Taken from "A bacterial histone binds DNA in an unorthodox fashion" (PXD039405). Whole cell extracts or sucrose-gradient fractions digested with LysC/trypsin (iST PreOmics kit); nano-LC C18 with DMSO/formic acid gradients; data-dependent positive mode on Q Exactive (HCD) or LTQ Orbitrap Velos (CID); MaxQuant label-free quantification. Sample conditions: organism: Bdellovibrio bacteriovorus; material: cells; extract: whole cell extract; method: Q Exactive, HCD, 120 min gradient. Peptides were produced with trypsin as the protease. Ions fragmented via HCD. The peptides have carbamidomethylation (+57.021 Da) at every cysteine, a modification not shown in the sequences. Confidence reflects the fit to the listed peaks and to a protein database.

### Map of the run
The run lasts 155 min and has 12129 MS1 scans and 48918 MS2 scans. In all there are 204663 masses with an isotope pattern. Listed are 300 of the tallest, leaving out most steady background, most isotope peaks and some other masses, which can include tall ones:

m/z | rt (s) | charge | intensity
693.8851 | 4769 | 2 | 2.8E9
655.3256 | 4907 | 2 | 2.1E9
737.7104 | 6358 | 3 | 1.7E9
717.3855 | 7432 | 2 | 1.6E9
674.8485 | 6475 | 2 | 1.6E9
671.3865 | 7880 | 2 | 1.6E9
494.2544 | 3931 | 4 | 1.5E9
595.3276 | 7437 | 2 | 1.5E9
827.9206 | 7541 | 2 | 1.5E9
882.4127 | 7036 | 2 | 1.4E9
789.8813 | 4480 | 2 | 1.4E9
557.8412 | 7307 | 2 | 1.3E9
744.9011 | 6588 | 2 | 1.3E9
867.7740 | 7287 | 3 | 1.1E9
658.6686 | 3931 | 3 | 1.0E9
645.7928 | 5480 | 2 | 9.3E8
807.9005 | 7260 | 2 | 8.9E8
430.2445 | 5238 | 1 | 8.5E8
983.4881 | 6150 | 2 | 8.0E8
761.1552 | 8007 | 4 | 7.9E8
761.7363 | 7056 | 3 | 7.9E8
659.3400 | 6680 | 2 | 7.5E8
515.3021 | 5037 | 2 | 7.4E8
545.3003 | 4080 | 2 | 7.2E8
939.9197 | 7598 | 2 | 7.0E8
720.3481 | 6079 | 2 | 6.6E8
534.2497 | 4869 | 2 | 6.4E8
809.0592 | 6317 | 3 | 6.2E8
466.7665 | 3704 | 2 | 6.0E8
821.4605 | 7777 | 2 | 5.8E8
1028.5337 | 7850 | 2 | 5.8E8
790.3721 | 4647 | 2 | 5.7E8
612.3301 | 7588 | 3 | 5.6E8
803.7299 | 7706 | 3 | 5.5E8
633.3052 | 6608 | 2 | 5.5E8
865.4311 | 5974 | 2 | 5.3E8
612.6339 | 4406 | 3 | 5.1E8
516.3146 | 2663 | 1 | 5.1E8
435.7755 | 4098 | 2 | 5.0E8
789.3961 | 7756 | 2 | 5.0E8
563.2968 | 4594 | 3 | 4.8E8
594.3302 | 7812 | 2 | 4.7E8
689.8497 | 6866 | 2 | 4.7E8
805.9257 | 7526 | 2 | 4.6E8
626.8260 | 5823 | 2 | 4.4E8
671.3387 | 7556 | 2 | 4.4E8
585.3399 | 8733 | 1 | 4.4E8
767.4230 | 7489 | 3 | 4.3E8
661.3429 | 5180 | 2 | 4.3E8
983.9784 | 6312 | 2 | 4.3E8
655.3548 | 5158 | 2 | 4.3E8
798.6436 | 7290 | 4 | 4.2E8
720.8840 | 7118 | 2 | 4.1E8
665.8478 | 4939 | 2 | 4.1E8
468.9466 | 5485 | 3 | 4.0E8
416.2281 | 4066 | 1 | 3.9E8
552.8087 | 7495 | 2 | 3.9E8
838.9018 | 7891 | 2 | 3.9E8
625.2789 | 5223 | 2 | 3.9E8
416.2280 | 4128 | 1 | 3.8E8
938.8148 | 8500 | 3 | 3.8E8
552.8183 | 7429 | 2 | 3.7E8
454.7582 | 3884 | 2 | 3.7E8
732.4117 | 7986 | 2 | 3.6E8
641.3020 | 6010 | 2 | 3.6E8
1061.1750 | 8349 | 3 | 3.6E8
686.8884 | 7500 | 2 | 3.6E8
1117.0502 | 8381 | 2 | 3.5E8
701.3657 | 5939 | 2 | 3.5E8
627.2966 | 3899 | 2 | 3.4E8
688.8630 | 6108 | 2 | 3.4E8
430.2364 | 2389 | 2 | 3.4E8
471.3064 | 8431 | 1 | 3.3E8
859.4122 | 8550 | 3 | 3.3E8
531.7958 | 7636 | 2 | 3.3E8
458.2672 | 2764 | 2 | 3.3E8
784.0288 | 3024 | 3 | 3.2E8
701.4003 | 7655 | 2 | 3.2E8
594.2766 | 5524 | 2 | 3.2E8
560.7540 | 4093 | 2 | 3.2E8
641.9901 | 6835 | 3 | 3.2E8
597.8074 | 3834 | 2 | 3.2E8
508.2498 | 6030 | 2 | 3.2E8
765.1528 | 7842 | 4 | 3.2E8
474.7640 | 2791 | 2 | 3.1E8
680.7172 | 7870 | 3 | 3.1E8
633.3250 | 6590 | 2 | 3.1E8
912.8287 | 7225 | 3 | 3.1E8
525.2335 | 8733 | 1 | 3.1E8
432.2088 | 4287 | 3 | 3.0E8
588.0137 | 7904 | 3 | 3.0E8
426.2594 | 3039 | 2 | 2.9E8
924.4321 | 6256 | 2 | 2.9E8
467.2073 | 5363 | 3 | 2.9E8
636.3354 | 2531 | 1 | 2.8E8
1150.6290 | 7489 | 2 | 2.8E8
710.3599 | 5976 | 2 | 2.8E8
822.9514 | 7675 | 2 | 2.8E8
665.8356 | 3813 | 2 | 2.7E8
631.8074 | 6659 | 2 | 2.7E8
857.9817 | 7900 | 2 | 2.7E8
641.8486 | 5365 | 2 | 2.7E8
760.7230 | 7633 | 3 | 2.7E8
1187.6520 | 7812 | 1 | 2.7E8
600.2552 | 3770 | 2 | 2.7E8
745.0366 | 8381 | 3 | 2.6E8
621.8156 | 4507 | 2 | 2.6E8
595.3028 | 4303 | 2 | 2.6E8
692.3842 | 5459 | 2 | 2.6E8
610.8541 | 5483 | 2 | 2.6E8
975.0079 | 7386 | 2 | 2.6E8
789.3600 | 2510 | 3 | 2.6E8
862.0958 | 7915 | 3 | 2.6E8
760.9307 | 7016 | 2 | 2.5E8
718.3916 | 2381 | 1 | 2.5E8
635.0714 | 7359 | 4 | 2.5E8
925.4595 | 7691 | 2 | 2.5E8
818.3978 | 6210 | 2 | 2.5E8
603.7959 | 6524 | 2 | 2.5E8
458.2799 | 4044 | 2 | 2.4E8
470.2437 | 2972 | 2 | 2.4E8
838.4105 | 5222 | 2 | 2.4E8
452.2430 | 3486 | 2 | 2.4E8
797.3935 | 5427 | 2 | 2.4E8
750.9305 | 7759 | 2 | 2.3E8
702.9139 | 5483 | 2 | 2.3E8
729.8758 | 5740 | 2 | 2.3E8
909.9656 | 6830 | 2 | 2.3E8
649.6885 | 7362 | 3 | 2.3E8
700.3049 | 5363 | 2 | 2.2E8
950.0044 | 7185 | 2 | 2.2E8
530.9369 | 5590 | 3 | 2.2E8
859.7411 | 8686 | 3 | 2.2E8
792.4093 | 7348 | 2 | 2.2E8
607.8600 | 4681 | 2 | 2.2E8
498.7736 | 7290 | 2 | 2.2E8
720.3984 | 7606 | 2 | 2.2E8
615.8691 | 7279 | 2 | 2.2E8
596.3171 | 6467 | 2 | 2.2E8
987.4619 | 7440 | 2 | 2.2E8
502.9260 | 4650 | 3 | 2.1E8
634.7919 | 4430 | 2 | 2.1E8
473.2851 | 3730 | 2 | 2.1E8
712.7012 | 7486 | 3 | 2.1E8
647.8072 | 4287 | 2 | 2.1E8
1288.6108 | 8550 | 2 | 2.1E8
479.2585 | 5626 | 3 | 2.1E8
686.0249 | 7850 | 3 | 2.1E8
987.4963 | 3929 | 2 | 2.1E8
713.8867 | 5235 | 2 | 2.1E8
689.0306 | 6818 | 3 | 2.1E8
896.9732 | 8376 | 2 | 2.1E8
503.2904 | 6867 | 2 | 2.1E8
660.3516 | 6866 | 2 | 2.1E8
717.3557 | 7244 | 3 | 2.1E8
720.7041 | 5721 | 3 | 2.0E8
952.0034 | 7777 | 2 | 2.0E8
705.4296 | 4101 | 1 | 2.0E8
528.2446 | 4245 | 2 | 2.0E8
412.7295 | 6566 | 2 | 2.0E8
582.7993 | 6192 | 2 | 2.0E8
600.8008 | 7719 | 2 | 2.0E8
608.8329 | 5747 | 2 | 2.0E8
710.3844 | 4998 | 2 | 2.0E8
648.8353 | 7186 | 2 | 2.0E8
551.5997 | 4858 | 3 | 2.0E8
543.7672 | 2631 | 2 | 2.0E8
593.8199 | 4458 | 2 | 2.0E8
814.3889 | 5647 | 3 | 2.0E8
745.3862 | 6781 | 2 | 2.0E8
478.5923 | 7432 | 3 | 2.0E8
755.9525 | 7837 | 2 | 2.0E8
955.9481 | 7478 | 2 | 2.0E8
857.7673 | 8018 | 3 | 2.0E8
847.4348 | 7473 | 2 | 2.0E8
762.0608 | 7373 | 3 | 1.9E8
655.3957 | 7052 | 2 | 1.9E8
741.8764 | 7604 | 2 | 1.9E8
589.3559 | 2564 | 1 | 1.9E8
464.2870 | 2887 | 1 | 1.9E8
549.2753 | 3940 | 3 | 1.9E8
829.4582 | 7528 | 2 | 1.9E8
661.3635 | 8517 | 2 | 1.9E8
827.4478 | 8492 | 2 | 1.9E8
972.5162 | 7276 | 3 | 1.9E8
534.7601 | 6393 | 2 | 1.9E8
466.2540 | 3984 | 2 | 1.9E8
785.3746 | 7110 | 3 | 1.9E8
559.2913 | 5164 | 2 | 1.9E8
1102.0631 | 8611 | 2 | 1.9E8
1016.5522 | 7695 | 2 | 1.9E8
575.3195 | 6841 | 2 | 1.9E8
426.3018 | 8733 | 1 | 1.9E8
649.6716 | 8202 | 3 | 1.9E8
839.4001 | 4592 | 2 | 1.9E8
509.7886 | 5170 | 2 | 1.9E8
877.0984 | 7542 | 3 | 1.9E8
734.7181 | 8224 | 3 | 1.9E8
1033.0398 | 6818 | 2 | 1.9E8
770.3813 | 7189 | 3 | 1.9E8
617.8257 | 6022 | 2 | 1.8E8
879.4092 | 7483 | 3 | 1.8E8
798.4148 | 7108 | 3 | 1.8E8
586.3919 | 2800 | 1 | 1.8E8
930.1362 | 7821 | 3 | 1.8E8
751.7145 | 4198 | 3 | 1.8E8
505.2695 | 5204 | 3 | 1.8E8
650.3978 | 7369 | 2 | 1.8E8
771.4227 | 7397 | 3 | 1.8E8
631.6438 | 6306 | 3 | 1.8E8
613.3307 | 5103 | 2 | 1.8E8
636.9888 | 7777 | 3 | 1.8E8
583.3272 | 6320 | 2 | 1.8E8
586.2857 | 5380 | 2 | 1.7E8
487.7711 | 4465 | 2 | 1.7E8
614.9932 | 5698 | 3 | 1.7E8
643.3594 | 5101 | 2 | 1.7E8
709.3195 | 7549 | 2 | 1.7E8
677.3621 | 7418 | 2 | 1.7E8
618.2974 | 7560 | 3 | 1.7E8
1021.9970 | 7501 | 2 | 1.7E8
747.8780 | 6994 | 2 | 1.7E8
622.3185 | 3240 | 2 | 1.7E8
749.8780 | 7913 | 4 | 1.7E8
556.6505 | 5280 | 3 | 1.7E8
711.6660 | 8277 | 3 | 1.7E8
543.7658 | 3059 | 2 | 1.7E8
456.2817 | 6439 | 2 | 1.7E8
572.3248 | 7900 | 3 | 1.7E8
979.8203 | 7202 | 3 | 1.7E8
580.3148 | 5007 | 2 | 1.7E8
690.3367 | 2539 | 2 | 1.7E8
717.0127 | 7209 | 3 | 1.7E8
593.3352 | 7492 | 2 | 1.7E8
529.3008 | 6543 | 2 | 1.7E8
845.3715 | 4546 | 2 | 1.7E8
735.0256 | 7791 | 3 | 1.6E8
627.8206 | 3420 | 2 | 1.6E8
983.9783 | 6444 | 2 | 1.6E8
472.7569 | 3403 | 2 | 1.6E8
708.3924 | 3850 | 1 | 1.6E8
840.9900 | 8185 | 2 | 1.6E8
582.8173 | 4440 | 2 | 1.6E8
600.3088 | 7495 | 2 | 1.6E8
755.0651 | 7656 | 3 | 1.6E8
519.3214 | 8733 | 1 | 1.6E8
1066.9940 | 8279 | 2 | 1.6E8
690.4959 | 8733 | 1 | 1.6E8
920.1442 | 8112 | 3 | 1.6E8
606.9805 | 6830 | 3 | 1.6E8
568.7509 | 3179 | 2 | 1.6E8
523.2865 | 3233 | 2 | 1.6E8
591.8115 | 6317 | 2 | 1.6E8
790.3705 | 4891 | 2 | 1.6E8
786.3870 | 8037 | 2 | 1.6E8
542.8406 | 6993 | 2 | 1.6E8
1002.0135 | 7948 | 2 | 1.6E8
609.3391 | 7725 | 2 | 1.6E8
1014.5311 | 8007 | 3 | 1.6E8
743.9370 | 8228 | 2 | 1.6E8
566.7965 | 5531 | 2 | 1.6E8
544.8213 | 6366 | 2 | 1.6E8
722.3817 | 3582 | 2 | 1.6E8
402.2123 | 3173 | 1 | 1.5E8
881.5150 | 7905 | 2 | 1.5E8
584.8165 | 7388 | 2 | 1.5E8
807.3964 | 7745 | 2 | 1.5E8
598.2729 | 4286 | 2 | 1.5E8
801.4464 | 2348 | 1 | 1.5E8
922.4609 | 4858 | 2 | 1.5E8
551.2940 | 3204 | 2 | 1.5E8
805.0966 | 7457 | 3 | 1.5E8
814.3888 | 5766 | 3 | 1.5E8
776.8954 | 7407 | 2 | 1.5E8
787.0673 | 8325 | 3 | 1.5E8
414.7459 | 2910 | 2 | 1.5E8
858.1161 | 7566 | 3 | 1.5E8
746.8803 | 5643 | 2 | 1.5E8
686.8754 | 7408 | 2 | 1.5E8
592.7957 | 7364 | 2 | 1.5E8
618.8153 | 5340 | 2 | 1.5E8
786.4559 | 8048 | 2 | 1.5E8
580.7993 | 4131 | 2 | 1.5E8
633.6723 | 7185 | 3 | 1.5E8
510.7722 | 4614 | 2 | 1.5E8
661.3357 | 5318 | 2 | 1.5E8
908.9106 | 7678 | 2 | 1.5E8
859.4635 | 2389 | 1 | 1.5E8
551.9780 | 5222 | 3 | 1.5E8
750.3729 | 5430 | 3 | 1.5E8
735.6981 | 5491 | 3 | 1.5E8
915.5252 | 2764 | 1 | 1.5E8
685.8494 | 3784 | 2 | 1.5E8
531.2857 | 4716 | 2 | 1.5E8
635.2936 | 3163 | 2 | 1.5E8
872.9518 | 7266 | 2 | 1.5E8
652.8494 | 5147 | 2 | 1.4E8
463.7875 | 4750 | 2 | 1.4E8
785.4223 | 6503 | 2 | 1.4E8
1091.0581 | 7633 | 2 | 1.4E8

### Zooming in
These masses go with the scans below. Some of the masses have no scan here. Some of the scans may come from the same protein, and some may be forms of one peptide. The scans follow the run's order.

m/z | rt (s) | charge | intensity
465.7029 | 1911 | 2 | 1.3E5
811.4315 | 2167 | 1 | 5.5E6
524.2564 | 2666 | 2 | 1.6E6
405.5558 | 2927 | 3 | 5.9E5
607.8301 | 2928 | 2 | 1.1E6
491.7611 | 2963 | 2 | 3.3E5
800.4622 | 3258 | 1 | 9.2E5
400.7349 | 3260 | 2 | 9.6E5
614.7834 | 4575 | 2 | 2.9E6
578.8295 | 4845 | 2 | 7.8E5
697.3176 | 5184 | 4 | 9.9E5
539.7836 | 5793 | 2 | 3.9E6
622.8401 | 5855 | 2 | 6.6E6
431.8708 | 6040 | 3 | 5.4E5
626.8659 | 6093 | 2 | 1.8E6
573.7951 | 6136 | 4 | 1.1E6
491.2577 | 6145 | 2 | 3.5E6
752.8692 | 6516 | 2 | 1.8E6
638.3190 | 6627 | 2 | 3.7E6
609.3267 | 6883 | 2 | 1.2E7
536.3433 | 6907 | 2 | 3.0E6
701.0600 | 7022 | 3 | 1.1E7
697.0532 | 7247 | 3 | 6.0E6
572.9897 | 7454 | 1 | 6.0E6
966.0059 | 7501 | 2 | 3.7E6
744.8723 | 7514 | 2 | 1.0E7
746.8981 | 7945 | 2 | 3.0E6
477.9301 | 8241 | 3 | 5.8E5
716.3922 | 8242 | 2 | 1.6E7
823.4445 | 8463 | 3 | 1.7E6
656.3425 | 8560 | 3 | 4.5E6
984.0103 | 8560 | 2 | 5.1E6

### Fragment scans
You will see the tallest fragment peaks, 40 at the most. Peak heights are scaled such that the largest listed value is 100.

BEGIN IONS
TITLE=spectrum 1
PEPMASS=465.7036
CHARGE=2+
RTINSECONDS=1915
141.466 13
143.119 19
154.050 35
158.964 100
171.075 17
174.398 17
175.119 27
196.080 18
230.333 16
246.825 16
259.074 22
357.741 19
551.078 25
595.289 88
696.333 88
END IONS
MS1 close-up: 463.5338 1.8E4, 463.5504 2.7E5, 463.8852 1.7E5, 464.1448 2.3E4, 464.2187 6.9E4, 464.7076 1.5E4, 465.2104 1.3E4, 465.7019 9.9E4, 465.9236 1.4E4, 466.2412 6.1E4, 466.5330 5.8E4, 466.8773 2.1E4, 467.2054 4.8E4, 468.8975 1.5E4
Rank 1: SM[Oxidation]TYQER
P(correct): 95%
Other possibilities: -
From: Signal recognition particle protein (srp54, Q6ML93)
Ion assignments:
175.119,y1
595.289,y4
696.333,y5
171.075,b2-CH4SO

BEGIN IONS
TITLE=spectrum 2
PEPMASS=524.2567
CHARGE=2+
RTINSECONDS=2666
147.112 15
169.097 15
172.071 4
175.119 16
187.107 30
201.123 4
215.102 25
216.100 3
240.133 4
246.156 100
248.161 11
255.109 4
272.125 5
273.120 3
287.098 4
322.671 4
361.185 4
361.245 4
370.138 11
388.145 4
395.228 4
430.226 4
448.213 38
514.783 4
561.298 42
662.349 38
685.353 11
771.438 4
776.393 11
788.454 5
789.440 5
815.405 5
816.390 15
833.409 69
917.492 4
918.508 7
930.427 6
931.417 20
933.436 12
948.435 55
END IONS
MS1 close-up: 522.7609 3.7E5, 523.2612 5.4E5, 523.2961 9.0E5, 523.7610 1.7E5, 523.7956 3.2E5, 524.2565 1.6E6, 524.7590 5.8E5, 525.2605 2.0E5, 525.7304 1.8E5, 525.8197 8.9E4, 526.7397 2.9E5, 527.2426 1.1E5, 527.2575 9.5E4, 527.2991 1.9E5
Rank 1: VDGNTISDAR
P(correct): 99%
Other possibilities: -
From: Xanthine dehydrogenase (xdhA, Q6MJY3)
Ion assignments:
175.119,y1
246.156,y2
361.185,y3
448.213,y4
561.298,y5
662.349,y6
776.393,y7
833.409,y8
948.435,y9
215.102,b2
272.125,b3
322.671,y6-H2O++
815.405,y8-H2O
816.390,y8-NH3
930.427,y9-H2O
931.417,y9-NH3
187.107,a2
172.071,internal GN
201.123,internal IS
216.100,internal NT
255.109,internal GNT-H2O
273.120,internal GNT
287.098,internal DGN
388.145,internal DGNT
Probable co-eluting peptide: KEQALDITK/2 at m/z 523.30, with y1 147.112, y2 248.161, y3 361.245, b6 685.353, y7 788.454, y8 917.492

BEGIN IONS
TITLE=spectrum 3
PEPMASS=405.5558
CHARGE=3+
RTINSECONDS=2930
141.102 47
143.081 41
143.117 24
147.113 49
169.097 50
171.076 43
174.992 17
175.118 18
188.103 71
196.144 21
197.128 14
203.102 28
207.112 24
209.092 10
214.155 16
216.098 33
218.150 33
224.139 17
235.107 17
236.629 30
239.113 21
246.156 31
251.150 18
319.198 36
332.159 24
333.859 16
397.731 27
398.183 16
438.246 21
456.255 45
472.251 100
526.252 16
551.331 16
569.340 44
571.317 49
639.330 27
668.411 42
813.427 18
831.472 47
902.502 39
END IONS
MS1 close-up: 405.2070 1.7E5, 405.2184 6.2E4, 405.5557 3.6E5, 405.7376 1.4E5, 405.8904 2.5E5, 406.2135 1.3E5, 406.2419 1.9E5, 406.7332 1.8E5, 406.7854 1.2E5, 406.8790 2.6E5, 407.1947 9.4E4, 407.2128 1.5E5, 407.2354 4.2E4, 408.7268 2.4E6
Rank 1: NTPAYVIHTAK
P(correct): 99%
Other possibilities: -
From: TatD related DNase (tatD, Q6MP26)
Ion assignments:
147.113,y1
218.150,y2
319.198,y3
456.255,y4
569.340,y5
668.411,y6
831.472,y7
902.502,y8
333.859,y9+++
216.098,b2
438.246,y4-H2O
551.331,y5-H2O
188.103,a2
332.159,internal PAY

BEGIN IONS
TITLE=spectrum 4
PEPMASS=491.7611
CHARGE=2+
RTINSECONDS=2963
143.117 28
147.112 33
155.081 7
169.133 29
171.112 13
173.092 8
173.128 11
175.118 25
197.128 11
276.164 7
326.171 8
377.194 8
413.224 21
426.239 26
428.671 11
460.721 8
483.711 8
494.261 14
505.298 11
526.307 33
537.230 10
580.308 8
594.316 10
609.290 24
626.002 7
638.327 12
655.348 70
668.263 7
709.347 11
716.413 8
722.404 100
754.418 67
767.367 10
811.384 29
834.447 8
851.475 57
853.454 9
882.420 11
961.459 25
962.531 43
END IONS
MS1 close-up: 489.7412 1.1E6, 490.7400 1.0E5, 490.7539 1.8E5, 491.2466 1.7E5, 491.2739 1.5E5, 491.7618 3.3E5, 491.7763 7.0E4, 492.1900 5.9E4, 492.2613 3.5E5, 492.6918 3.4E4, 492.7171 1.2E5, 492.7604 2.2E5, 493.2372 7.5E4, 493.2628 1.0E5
Rank 1: MPVEIHTR
P(correct): 99%
Other possibilities: -
From: TatD related DNase (tatD, Q6MP26)
Ion assignments:
175.118,y1
276.164,y2
413.224,y3
526.307,y4
655.348,y5
754.418,y6
851.475,y7
426.239,y7++
638.327,y5-NH3
834.447,y7-NH3
326.171,internal PVE

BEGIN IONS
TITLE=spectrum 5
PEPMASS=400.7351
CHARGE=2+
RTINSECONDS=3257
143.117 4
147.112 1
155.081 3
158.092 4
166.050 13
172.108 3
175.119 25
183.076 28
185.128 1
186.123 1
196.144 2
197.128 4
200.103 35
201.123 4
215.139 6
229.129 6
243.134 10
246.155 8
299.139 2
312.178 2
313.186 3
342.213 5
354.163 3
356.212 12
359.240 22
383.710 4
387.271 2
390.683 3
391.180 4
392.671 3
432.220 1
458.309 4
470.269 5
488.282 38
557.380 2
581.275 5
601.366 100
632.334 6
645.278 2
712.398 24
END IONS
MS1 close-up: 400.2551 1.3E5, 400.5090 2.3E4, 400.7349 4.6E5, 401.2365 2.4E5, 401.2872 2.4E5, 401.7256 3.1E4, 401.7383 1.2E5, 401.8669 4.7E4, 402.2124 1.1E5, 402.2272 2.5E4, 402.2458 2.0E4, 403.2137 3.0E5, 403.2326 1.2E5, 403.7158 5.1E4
Rank 1: AQLEIAR
P(correct): 99%
Other possibilities: -
From: TatD related DNase (tatD, Q6MP26)
Ion assignments:
175.119,y1
246.155,y2
359.240,y3
488.282,y4
601.366,y5
200.103,b2
313.186,b3
158.092,y1-NH3
229.129,y2-NH3
342.213,y3-NH3
470.269,y4-H2O
712.398,y6-NH3
356.212,y6-H2O++
183.076,b2-NH3
172.108,a2
185.128,internal IA
215.139,internal LE-CO
243.134,internal LE

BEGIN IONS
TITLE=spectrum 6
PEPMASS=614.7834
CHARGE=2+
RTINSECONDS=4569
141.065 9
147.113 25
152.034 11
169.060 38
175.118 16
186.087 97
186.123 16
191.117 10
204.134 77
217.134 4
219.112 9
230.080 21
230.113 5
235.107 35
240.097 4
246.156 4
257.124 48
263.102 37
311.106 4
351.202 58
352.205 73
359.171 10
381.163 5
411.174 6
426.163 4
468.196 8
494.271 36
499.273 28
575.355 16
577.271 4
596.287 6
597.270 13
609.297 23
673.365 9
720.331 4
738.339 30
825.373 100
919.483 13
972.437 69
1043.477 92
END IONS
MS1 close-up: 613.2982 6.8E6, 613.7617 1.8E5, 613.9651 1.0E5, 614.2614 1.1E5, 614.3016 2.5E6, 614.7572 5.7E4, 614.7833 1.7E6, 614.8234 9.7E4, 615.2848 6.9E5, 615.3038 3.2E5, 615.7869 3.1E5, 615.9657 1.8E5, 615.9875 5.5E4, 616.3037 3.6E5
Rank 1: GQAFSEDTFAR
P(correct): 99%
Other possibilities: -
From: Xanthine dehydrogenase (xdhA, Q6MJY3)
Ion assignments:
175.118,y1
246.156,y2
494.271,y4
609.297,y5
738.339,y6
825.373,y7
972.437,y8
1043.477,y9
186.087,b2
257.124,b3
720.331,y6-H2O
577.271,y10-H2O++
169.060,b2-NH3
240.097,b3-NH3
191.117,internal AF-CO
219.112,internal AF
235.107,internal FS

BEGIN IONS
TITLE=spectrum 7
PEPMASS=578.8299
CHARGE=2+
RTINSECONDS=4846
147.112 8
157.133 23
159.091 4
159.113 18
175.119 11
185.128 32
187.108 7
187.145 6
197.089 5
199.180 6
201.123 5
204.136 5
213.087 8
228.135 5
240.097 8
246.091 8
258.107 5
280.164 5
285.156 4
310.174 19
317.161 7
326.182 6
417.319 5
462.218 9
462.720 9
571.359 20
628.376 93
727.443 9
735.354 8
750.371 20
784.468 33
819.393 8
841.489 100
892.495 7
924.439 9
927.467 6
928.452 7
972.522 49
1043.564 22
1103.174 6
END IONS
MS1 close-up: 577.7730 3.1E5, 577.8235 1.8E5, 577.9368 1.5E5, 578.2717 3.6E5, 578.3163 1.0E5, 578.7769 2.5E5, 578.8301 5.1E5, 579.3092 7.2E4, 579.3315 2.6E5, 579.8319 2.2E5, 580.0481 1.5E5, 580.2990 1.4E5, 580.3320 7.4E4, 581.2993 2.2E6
Rank 1: IAMGGVGPTVVR
P(correct): 99%
Other possibilities: -
From: Xanthine dehydrogenase (xdhA, Q6MJY3)
Ion assignments:
175.119,y1
571.359,y5
628.376,y6
727.443,y7
784.468,y8
841.489,y9
972.522,y10
1043.564,y11
185.128,b2
157.133,a2
201.123,internal TV
246.091,internal MGG

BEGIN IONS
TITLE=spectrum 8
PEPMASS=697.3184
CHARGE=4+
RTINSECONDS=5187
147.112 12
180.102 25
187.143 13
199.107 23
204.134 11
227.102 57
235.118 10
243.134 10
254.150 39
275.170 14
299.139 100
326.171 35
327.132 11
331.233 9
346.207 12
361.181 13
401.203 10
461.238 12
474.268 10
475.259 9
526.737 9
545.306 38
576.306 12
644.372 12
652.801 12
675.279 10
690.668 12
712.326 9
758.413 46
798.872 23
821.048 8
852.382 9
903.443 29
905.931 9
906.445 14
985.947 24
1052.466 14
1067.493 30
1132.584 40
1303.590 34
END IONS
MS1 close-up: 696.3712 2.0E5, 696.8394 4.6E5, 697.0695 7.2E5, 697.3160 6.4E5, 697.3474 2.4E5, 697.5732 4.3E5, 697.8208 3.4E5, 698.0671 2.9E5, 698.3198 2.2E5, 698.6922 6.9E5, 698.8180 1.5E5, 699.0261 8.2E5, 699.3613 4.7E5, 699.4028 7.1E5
Rank 1: YYPEVYCTLGVHPHDGGTYTEAAGK selected as M+1
P(correct): 99%
Other possibilities: -
From: TatD related DNase (tatD, Q6MP26)
Ion assignments:
147.112,y1
204.134,y2
275.170,y3
346.207,y4
475.259,y5
576.306,y6
1303.590,y13
798.872,y16++
905.931,y18++
985.947,y19++
1067.493,y20++
327.132,b2
361.181,y7-H2O++
1052.466,y11-NH3
526.737,y11-NH3++
712.326,y14-NH3++
299.139,a2
199.107,internal PE-CO
227.102,internal PE
235.118,internal HP
326.171,internal PEV

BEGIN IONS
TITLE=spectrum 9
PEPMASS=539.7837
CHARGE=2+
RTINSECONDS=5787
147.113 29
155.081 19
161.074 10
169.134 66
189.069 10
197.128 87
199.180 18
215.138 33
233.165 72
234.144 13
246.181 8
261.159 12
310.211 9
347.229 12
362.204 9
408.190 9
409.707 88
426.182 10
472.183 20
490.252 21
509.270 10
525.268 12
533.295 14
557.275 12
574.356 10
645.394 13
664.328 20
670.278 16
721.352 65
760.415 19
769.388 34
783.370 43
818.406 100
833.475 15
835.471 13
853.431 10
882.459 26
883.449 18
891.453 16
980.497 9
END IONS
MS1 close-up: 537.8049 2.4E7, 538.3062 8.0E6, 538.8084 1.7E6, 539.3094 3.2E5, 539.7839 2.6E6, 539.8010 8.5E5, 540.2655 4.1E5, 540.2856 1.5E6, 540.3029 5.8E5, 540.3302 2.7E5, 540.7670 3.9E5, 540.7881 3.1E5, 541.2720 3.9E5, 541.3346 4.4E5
Rank 1: FLPGMGELSK
P(correct): 99%
Other possibilities: -
From: Signal recognition particle protein (srp54, Q6ML93)
Ion assignments:
147.113,y1
234.144,y2
347.229,y3
533.295,y5
664.328,y6
721.352,y7
818.406,y8
409.707,y8++
261.159,b2
233.165,a2
155.081,internal PG
161.074,internal GM-CO
189.069,internal GM
472.183,internal PGMGE

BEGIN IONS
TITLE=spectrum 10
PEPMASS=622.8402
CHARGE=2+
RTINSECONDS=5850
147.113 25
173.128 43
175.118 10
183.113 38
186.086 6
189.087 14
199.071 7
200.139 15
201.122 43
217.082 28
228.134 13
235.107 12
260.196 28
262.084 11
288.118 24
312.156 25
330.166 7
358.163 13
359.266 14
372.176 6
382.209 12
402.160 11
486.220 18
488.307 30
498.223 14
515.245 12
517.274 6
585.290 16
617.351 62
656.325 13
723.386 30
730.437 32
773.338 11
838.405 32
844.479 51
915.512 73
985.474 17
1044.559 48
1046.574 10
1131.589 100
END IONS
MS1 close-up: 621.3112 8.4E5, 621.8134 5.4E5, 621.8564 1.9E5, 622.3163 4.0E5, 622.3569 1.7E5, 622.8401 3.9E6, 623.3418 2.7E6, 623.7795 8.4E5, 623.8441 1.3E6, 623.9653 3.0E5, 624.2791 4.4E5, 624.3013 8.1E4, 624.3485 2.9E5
Rank 1: ISEANIEEVIK
P(correct): 99%
Other possibilities: -
From: Signal recognition particle protein (srp54, Q6ML93)
Ion assignments:
147.113,y1
260.196,y2
359.266,y3
488.307,y4
617.351,y5
730.437,y6
844.479,y7
915.512,y8
1044.559,y9
1131.589,y10
201.122,b2
330.166,b3
515.245,b5
985.474,b9
183.113,b2-H2O
312.156,b3-H2O
498.223,b5-NH3
173.128,a2
186.086,internal AN
189.087,internal SE-CO
199.071,internal SE-H2O
200.139,internal NI-CO
217.082,internal SE
228.134,internal NI
288.118,internal SEA
358.163,internal EEV
372.176,internal IEE
402.160,internal SEAN
486.220,internal NIEE

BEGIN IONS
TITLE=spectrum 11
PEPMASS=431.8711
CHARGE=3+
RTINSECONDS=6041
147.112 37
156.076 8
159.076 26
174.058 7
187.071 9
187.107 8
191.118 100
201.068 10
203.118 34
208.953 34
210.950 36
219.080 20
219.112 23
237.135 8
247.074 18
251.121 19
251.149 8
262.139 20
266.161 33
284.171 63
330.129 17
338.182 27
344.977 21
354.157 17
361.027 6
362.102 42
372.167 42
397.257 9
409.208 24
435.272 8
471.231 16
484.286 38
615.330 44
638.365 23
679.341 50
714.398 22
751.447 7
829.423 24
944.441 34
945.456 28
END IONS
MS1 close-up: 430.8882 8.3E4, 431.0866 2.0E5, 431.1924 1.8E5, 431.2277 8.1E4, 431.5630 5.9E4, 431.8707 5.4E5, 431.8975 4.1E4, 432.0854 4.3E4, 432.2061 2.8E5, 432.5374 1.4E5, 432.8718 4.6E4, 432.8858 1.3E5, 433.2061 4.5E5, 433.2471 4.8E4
Rank 1: AFMDDVMSLHK
P(correct): 99%
Other possibilities: -
From: Xanthine dehydrogenase (xdhA, Q6MJY3)
Ion assignments:
147.112,y1
284.171,y2
397.257,y3
484.286,y4
615.330,y5
714.398,y6
829.423,y7
944.441,y8
219.112,b2
266.161,y2-H2O
191.118,a2
330.129,internal DDV
338.182,internal SLH
362.102,internal MDD

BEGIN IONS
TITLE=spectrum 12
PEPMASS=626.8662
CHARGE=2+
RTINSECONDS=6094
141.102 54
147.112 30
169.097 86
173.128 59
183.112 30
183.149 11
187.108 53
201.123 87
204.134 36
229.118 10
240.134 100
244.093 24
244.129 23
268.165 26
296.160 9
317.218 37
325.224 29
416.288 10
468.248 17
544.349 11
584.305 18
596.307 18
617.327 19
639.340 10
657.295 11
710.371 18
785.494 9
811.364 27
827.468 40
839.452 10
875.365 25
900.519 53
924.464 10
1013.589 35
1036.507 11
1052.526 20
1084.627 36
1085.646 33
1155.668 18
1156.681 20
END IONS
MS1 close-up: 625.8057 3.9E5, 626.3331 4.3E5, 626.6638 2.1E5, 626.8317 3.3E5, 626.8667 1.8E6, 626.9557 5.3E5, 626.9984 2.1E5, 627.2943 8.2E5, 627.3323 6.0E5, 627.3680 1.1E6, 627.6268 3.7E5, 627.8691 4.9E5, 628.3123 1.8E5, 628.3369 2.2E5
Rank 1: PAAIDQLQVLGK
P(correct): 99%
Other possibilities: -
From: Signal recognition particle protein (srp54, Q6ML93)
Ion assignments:
147.112,y1
204.134,y2
317.218,y3
416.288,y4
544.349,y5
785.494,y7
900.519,y8
1013.589,y9
1084.627,y10
1155.668,y11
169.097,b2
240.134,b3
468.248,b5
596.307,b6
187.108,y2-NH3
141.102,a2
201.123,internal ID-CO
229.118,internal ID
244.093,internal DQ

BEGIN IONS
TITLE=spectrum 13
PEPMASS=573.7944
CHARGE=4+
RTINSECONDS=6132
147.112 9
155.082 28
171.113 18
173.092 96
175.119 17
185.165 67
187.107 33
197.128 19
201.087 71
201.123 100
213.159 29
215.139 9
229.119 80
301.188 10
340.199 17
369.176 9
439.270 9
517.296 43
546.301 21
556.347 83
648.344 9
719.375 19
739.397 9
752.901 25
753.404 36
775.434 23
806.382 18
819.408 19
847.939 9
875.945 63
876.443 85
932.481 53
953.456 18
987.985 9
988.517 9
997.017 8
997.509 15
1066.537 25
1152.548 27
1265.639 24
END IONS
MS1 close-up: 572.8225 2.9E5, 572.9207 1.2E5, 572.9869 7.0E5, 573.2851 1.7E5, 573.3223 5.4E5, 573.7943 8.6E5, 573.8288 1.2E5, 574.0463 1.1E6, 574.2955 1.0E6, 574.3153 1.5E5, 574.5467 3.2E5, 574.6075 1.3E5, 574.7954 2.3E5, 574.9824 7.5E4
Rank 1: no peptide assigned

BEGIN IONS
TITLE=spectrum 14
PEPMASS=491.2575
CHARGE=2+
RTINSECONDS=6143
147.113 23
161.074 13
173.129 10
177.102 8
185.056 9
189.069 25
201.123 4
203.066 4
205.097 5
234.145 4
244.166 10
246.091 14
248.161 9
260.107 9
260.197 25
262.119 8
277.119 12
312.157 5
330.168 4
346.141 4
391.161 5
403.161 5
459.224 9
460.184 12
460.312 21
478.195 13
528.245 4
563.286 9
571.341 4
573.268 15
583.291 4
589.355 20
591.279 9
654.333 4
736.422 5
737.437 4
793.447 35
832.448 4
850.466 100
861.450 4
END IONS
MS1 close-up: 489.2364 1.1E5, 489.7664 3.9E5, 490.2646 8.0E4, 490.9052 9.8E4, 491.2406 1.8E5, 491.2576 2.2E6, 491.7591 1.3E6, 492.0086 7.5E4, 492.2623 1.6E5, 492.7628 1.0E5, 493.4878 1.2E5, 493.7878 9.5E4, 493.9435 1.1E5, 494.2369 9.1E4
Rank 1: MGGFESILK
P(correct): 99%
Other possibilities: -
From: Signal recognition particle protein (srp54, Q6ML93)
Ion assignments:
147.113,y1
260.197,y2
460.312,y4
589.355,y5
736.422,y6
793.447,y7
850.466,y8
189.069,b2
246.091,b3
571.341,y5-H2O
832.448,y8-H2O
161.074,a2
173.129,internal SI-CO
177.102,internal GF-CO
201.123,internal SI
205.097,internal GF
262.119,internal GGF
277.119,internal FE
312.157,internal ESI-H2O
330.168,internal ESI
391.161,internal GGFE

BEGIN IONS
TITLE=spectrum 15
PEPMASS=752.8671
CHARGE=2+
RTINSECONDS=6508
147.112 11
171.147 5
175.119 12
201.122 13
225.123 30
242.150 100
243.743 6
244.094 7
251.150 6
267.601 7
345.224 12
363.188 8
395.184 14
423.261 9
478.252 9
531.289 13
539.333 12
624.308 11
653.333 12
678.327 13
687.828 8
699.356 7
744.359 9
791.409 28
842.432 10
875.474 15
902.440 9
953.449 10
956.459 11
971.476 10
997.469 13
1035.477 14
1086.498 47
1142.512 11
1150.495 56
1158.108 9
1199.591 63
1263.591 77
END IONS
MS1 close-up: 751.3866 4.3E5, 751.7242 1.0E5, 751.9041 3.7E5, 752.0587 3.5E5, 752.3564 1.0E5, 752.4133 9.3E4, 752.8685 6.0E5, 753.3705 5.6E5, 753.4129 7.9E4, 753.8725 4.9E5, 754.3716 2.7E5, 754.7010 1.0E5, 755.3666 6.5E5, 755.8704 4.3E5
Rank 1: LQIDEDLM[Oxidation]GELGR
P(correct): 99%
Other possibilities: -
From: Signal recognition particle protein (srp54, Q6ML93)
Ion assignments:
175.119,y1
345.224,y3
531.289,y5
678.327,y6
791.409,y7
1035.477,y9
1150.495,y10
1263.591,y11
242.150,b2
842.432,y8-CH4SO
971.476,y9-CH4SO
1199.591,y11-CH4SO
225.123,b2-NH3
1142.512,b10-H2O
744.359,precursor-NH3++

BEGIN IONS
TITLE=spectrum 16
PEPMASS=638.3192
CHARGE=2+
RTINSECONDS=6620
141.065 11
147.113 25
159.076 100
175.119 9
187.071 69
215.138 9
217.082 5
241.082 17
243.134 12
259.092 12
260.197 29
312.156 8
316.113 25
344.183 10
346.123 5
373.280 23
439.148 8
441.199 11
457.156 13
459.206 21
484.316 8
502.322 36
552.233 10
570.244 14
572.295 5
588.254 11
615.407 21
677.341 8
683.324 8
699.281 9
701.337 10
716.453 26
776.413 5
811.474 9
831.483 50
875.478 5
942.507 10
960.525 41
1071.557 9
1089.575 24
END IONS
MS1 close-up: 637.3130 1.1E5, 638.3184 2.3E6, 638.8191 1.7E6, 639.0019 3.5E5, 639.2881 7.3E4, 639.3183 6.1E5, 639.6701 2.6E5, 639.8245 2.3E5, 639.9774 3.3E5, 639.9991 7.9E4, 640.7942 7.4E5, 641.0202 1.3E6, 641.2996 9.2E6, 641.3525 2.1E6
Rank 1: DAEEDTIEILK
P(correct): 99%
Other possibilities: -
From: TatD related DNase (tatD, Q6MP26)
Ion assignments:
147.113,y1
260.197,y2
373.280,y3
502.322,y4
615.407,y5
716.453,y6
831.483,y7
960.525,y8
1089.575,y9
187.071,b2
316.113,b3
484.316,y4-H2O
942.507,y8-H2O
1071.557,y9-H2O
572.295,y10-NH3++
159.076,a2
215.138,internal TI
217.082,internal DT
241.082,internal EE-H2O
243.134,internal IE
259.092,internal EE
344.183,internal TIE
346.123,internal EDT
459.206,internal EDTI

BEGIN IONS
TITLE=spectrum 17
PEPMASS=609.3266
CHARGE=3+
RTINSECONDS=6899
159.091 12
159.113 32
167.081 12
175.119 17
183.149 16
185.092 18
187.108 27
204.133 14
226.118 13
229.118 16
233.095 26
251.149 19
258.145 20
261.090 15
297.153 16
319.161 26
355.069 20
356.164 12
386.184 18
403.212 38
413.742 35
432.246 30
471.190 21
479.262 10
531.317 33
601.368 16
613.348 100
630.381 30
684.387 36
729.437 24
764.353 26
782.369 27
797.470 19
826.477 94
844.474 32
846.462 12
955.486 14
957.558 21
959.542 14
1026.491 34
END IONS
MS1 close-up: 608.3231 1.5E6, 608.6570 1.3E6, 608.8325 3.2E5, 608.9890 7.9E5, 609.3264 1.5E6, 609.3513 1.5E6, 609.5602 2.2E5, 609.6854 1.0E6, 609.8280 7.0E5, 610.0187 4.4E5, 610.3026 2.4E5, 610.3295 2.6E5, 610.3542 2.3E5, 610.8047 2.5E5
Rank 1: IHVETDSPFLAPIPMR selected as M+3
P(correct): 99%
Other possibilities: -
From: TatD related DNase (tatD, Q6MP26)
Ion assignments:
175.119,y1
403.212,y3
613.348,y5
684.387,y6
797.470,y7
251.149,b2
479.262,b4
782.369,b7
1026.491,b9
386.184,y3-NH3
764.353,b7-H2O

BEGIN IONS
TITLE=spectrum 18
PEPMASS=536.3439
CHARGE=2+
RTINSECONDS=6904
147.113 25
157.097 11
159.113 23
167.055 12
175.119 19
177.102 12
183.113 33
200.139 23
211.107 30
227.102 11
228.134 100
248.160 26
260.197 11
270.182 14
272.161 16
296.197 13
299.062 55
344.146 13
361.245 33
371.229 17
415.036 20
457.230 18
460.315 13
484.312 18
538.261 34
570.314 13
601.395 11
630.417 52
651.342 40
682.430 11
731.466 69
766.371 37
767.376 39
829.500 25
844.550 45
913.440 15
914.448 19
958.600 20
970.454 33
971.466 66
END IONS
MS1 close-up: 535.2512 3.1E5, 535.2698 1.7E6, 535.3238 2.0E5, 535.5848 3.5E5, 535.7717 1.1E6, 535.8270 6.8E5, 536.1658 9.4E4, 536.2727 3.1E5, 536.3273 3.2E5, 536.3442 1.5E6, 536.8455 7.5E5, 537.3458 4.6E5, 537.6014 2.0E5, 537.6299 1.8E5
Rank 1: LNLTGLVLTK
P(correct): 99%
Other possibilities: -
From: Signal recognition particle protein (srp54, Q6ML93)
Ion assignments:
147.113,y1
248.160,y2
361.245,y3
460.315,y4
630.417,y6
731.466,y7
844.550,y8
958.600,y9
228.134,b2
211.107,b2-NH3
200.139,a2
270.182,internal GLV
272.161,internal LTG
371.229,internal TGLV
Probable co-eluting peptide: VGFDLSFER/2 at m/z 535.27, with b2 157.097, y1 175.119, y4 538.261, y5 651.342, y6 766.371, y7 913.440

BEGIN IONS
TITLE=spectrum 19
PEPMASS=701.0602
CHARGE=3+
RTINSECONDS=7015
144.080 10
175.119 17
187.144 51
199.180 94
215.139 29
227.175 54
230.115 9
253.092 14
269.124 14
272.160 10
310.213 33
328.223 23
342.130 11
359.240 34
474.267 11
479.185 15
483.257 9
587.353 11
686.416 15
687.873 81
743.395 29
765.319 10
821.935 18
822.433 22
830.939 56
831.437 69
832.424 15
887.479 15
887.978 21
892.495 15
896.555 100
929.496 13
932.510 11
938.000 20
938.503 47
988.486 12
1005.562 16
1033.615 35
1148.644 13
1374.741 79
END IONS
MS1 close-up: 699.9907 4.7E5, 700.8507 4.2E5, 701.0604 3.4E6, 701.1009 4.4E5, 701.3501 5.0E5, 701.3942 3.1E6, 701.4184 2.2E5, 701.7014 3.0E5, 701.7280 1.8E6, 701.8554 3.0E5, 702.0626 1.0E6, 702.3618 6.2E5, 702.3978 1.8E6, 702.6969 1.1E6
Rank 1: IITIGTQPEDHPIVLDIAR
P(correct): 99%
Other possibilities: -
From: TatD related DNase (tatD, Q6MP26)
Ion assignments:
175.119,y1
359.240,y3
474.267,y4
587.353,y5
686.416,y6
896.555,y8
1033.615,y9
1148.644,y10
1374.741,y12
687.873,y12++
830.939,y15++
887.479,y16++
938.000,y17++
227.175,b2
328.223,b3
743.395,y13-NH3++
821.935,y15-H2O++
929.496,y17-NH3++
310.213,b3-H2O
199.180,a2
187.144,internal IT-CO
215.139,internal IT
230.115,internal TQ
253.092,internal DH
272.160,internal TIG
342.130,internal PED
479.185,internal PEDH
822.433,y15-H2O++ isotope
831.437,y15++ isotope
887.978,y16++ isotope

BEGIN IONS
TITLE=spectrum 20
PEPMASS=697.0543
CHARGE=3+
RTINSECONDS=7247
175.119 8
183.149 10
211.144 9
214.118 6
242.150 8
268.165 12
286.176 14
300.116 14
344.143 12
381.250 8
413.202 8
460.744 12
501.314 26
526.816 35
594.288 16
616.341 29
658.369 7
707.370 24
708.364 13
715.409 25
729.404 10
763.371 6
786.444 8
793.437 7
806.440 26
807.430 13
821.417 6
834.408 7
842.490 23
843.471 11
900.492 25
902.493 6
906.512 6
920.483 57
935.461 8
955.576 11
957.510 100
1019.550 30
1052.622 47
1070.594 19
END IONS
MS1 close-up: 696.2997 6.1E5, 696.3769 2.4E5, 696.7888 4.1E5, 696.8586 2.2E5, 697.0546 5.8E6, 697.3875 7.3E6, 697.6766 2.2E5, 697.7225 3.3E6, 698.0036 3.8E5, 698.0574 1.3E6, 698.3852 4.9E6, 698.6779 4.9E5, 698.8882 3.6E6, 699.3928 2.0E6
Rank 1: IVHDELVNVLGGGAVDINVR
P(correct): 99%
Other possibilities: -
From: Signal recognition particle protein (srp54, Q6ML93)
Ion assignments:
175.119,y1
501.314,y4
616.341,y5
715.409,y6
786.444,y7
843.471,y8
900.492,y9
957.510,y10
1070.594,y11
594.288,b5
707.370,b6
806.440,b7
920.483,b8
460.744,b8++
1019.550,b9
214.118,internal VN

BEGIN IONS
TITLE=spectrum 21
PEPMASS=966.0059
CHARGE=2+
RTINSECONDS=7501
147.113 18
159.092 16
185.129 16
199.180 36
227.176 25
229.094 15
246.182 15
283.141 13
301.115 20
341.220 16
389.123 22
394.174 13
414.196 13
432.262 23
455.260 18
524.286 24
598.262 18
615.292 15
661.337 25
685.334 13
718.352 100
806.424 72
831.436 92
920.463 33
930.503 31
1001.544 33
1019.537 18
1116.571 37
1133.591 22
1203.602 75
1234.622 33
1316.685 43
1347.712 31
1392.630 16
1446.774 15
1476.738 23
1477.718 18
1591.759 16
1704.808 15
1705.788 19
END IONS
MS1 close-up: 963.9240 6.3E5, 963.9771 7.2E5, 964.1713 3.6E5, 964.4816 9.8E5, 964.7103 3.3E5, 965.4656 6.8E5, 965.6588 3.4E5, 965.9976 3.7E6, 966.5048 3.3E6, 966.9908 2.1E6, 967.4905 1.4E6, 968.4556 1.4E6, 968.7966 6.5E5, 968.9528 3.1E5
Rank 1: ALGQDVLTNVNPGQMFVK
P(correct): 99%
Other possibilities: -
From: Signal recognition particle protein (srp54, Q6ML93)
Ion assignments:
147.113,y1
246.182,y2
524.286,y4
806.424,y7
920.463,y8
1019.537,y9
1133.591,y10
1234.622,y11
1347.712,y12
1446.774,y13
930.503,y17++
185.129,b2
1116.571,y10-NH3
283.141,internal PGQ
301.115,internal GQD
414.196,internal LGQD

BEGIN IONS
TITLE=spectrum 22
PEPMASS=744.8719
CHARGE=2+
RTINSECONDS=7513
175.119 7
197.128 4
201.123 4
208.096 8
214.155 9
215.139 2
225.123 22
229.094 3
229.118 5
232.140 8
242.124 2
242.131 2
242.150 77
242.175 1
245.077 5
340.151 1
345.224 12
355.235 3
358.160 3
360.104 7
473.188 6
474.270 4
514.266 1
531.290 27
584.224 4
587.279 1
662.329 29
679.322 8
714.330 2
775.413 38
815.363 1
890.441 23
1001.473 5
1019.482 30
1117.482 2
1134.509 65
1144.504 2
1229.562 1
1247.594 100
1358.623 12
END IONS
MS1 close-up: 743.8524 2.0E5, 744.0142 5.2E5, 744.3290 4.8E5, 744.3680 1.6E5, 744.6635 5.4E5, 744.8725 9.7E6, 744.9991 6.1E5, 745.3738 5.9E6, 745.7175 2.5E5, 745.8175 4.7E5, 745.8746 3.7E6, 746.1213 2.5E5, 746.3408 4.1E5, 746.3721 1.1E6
Relative to scan 15, the neutral mass is about 15.99 Da lighter. The peaks in common include scan 15's b2, y1, y3 and y5. Moved by the same mass: scan 15's y6 to 662.329, y7 to 775.413, y9 to 1019.482, y10 to 1134.509, y11 to 1247.594.
Rank 1: LQIDEDLMGELGR
P(correct): 99%
Other possibilities: -
From: Signal recognition particle protein (srp54, Q6ML93)
Ion assignments:
175.119,y1
232.140,y2
345.224,y3
474.270,y4
531.290,y5
662.329,y6
775.413,y7
890.441,y8
1019.482,y9
1134.509,y10
1247.594,y11
242.150,b2
355.235,b3
714.330,b6
514.266,y5-NH3
1001.473,y9-H2O
1117.482,y10-NH3
1358.623,y12-NH3
679.322,y12-H2O++
225.123,b2-NH3
214.155,a2
201.123,internal ID-CO
229.118,internal ID
245.077,internal DE
340.151,internal IDE-H2O
358.160,internal IDE
360.104,internal DED
473.188,internal IDED

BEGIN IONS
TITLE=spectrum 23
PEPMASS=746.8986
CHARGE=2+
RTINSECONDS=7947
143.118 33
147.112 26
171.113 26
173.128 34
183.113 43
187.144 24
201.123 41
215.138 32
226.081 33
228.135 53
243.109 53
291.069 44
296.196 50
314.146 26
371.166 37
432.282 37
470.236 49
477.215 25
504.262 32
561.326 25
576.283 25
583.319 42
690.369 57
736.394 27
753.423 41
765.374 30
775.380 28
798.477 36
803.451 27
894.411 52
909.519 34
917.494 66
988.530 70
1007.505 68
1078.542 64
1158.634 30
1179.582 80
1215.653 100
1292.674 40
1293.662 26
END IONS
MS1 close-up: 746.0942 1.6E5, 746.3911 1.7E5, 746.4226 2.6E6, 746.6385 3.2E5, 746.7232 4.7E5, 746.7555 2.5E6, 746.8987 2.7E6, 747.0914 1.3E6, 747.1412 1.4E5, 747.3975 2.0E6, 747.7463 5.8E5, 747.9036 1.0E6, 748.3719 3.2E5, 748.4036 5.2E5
Rank 1: VTLTALENFLEDK
P(correct): 99%
Other possibilities: -
From: Xanthine dehydrogenase (xdhA, Q6MJY3)
Ion assignments:
147.112,y1
504.262,y4
765.374,y6
894.411,y7
1007.505,y8
1078.542,y9
1179.582,y10
1292.674,y11
201.123,b2
183.113,b2-H2O
296.196,b3-H2O
173.128,a2
Probable co-eluting peptide: NQAGVIIGVGIGGLANIEETAIK/3 at m/z 746.42, with b2 243.109, b3 314.146, b4 371.166, y4 432.282, b5 470.236, y5 561.326, b6 583.319, y6 690.369, b8 753.423, y7 803.451, b10 909.519, y8 917.494, y9 988.530, y11 1158.634, y12 1215.653

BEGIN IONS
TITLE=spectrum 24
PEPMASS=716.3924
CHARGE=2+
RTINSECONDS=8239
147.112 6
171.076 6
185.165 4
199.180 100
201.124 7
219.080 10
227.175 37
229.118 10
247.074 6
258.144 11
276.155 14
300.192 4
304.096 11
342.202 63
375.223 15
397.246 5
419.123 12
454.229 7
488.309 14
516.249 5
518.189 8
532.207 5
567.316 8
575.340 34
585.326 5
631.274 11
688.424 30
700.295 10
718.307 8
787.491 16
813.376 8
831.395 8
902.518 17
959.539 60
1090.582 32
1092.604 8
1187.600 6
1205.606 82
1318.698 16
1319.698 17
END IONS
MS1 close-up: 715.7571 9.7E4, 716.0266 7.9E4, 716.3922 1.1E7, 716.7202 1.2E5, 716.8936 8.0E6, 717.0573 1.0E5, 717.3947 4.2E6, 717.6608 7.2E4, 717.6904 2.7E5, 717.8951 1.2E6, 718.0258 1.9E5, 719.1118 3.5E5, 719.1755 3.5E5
Rank 1: ILDMGDVLSLVEK
P(correct): 99%
Other possibilities: -
From: Signal recognition particle protein (srp54, Q6ML93)
Ion assignments:
147.112,y1
276.155,y2
375.223,y3
488.309,y4
575.340,y5
688.424,y6
787.491,y7
902.518,y8
959.539,y9
1090.582,y10
1205.606,y11
1318.698,y12
227.175,b2
342.202,b3
258.144,y2-H2O
1187.600,y11-H2O
199.180,a2
201.124,internal LS
219.080,internal DM-CO
229.118,internal LD
247.074,internal DM
300.192,internal VLS
304.096,internal DMG
419.123,internal DMGD
1319.698,y12 isotope

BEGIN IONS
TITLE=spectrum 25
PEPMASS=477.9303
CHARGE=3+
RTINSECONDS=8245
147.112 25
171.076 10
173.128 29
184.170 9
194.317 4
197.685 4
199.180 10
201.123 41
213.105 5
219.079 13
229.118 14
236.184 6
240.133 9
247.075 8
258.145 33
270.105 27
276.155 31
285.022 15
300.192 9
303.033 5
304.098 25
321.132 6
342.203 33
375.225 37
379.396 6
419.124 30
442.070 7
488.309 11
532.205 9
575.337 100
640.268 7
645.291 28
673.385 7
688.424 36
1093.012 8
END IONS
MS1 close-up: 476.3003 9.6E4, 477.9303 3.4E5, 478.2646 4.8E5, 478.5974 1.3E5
The same neutral mass as scan 24, at another charge and at about the same time. Recurring here: that scan's b3, y1, y2, y3, y4, y5 and y6.
Rank 1: ILDMGDVLSLVEK
P(correct): 99%
Other possibilities: -
From: Signal recognition particle protein (srp54, Q6ML93)
Ion assignments:
147.112,y1
276.155,y2
375.225,y3
488.309,y4
575.337,y5
688.424,y6
342.203,b3
645.291,b6
258.145,y2-H2O
199.180,a2
173.128,internal LS-CO
201.123,internal LS
219.079,internal DM-CO
229.118,internal LD
247.075,internal DM
300.192,internal VLS
304.098,internal DMG
419.124,internal DMGD

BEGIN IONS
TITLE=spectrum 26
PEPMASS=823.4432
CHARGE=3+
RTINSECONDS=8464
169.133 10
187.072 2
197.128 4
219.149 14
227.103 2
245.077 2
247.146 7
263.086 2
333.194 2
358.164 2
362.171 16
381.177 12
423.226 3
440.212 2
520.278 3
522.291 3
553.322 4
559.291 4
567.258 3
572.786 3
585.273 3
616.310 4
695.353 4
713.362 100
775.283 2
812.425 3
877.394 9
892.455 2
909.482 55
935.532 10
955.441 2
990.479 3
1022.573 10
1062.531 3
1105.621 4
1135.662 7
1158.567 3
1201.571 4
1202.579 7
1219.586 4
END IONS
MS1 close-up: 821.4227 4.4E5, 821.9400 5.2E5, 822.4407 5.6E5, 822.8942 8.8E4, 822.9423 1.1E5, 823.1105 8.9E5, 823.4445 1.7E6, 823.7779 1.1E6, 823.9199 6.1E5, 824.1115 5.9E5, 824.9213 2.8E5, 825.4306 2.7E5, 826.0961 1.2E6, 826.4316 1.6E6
Rank 1: VFDVTADEIATGILIPVPGPEWK selected as M+1
P(correct): 99%
Other possibilities: -
From: Xanthine dehydrogenase (xdhA, Q6MJY3)
Ion assignments:
333.194,y2
559.291,y4
616.310,y5
713.362,y6
812.425,y7
909.482,y8
1022.573,y9
1135.662,y10
247.146,b2
362.171,b3
877.394,b8
990.479,b9
1219.586,b12
695.353,y6-H2O
892.455,y8-NH3
1201.571,b12-H2O
219.149,a2
169.133,internal PV-CO
187.072,internal AD
197.128,internal PV
227.103,internal PE
245.077,internal DE
358.164,internal DEI
381.177,internal PGPE
567.258,internal PGPEW
1202.579,b12-H2O isotope

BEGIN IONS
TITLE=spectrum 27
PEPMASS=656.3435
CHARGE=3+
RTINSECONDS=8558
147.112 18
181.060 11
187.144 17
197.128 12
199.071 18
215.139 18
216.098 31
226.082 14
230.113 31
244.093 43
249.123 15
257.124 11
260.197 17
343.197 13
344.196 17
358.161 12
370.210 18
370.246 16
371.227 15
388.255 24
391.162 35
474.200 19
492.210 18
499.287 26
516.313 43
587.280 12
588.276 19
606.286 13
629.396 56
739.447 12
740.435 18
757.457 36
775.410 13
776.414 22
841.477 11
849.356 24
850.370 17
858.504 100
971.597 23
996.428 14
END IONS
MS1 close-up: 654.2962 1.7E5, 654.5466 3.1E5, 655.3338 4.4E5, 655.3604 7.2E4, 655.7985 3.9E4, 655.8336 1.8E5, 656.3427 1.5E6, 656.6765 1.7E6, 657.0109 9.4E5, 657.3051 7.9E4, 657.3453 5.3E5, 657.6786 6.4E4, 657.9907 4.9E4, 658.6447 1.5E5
Rank 1: NEFTLEDFLTQIQQLK
P(correct): 99%
Other possibilities: -
From: Signal recognition particle protein (srp54, Q6ML93)
Ion assignments:
147.112,y1
260.197,y2
388.255,y3
516.313,y4
629.396,y5
757.457,y6
858.504,y7
971.597,y8
244.093,b2
391.162,b3
492.210,b4
849.356,b7
996.428,b8
370.246,y3-H2O
371.227,y3-NH3
499.287,y4-NH3
740.435,y6-NH3
841.477,y7-NH3
226.082,b2-H2O
474.200,b4-H2O
587.280,b5-H2O
216.098,a2
187.144,internal TL-CO
197.128,internal TL-H2O
215.139,internal TL
230.113,internal TQ
249.123,internal FT
257.124,internal QQ
343.197,internal LTQ
358.161,internal LED
370.210,internal QIQ

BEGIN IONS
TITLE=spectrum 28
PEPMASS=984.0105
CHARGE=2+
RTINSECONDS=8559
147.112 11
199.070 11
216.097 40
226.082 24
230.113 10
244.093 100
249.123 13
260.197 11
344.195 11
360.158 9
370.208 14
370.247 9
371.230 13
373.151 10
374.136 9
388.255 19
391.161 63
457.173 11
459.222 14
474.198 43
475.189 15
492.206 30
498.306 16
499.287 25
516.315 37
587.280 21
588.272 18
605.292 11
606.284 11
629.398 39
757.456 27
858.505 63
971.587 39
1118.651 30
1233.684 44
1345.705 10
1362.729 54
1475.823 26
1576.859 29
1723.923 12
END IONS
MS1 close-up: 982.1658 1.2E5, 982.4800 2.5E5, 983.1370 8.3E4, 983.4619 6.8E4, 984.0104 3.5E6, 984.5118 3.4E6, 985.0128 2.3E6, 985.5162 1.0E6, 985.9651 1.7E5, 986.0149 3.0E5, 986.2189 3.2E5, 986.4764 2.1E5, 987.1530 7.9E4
The same neutral mass as scan 27, in a different charge state and at about the same time. The peaks in common include scan 27's y1, y2, y3, y4, y5, y6, y7 and y8.
Rank 1: NEFTLEDFLTQIQQLK
P(correct): 99%
Other possibilities: -
From: Signal recognition particle protein (srp54, Q6ML93)
Ion assignments:
147.112,y1
260.197,y2
388.255,y3
516.315,y4
629.398,y5
757.456,y6
858.505,y7
971.587,y8
1118.651,y9
1233.684,y10
1362.729,y11
1475.823,y12
1576.859,y13
1723.923,y14
244.093,b2
391.161,b3
492.206,b4
605.292,b5
370.247,y3-H2O
371.230,y3-NH3
498.306,y4-H2O
499.287,y4-NH3
1345.705,y11-NH3
226.082,b2-H2O
373.151,b3-H2O
374.136,b3-NH3
474.198,b4-H2O
587.280,b5-H2O
588.272,b5-NH3
216.097,a2
230.113,internal TQ
249.123,internal FT
370.208,internal QIQ

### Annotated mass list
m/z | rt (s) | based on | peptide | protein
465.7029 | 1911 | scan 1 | SM[Oxidation]TYQER | srp54
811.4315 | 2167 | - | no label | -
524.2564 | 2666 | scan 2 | VDGNTISDAR | xdhA
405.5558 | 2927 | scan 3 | NTPAYVIHTAK | tatD
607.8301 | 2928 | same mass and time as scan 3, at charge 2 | NTPAYVIHTAK | tatD
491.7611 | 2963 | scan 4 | MPVEIHTR | tatD
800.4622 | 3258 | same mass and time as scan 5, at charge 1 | AQLEIAR | tatD
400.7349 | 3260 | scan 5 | AQLEIAR | tatD
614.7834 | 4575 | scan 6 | GQAFSEDTFAR | xdhA
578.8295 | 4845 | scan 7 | IAMGGVGPTVVR | xdhA
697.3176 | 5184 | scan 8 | YYPEVYCTLGVHPHDGGTYTEAAGK selected as M+1 | tatD
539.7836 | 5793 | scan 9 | FLPGMGELSK | srp54
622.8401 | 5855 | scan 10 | ISEANIEEVIK | srp54
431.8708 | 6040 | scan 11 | AFMDDVMSLHK | xdhA
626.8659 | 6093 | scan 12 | PAAIDQLQVLGK | srp54
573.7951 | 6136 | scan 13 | no label | -
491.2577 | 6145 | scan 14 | MGGFESILK | srp54
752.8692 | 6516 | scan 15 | LQIDEDLM[Oxidation]GELGR | srp54
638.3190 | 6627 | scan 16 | DAEEDTIEILK | tatD
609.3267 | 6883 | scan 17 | IHVETDSPFLAPIPMR selected as M+3 | tatD
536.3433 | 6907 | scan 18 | LNLTGLVLTK | srp54
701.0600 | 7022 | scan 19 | IITIGTQPEDHPIVLDIAR | tatD
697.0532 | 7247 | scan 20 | IVHDELVNVLGGGAVDINVR | srp54
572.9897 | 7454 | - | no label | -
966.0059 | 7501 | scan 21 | ALGQDVLTNVNPGQMFVK | srp54
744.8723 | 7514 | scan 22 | LQIDEDLMGELGR | srp54
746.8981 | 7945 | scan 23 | VTLTALENFLEDK | xdhA
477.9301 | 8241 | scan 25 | ILDMGDVLSLVEK | srp54
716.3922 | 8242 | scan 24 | ILDMGDVLSLVEK | srp54
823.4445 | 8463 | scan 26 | VFDVTADEIATGILIPVPGPEWK selected as M+1 | xdhA
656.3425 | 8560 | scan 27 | NEFTLEDFLTQIQQLK | srp54
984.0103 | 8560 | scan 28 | NEFTLEDFLTQIQQLK | srp54

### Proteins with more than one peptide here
- Scans 1, 9, 10, 12, 14, 15, 18, 20, 21, 22, 24, 25, 27 and 28: 11 peptides of Signal recognition particle protein (srp54, Q6ML93). These scans cover residues 29-39, 66-103, 148-159, 201-213, 246-255, 300-312, 332-347, 349-367 and 388-394 of its 450 residues.
- Scans 2, 6, 7, 11, 23 and 26: 6 peptides of Xanthine dehydrogenase (xdhA, Q6MJY3). These scans cover residues 244-254, 274-286, 354-376, 401-422 and 432-442 of its 487 residues.
- Scans 3, 4, 5, 8, 16, 17 and 19: 7 peptides of TatD related DNase (tatD, Q6MP26). These scans cover residues 32-50, 52-76, 113-119, 123-141, 197-212 and 216-226 of its 256 residues.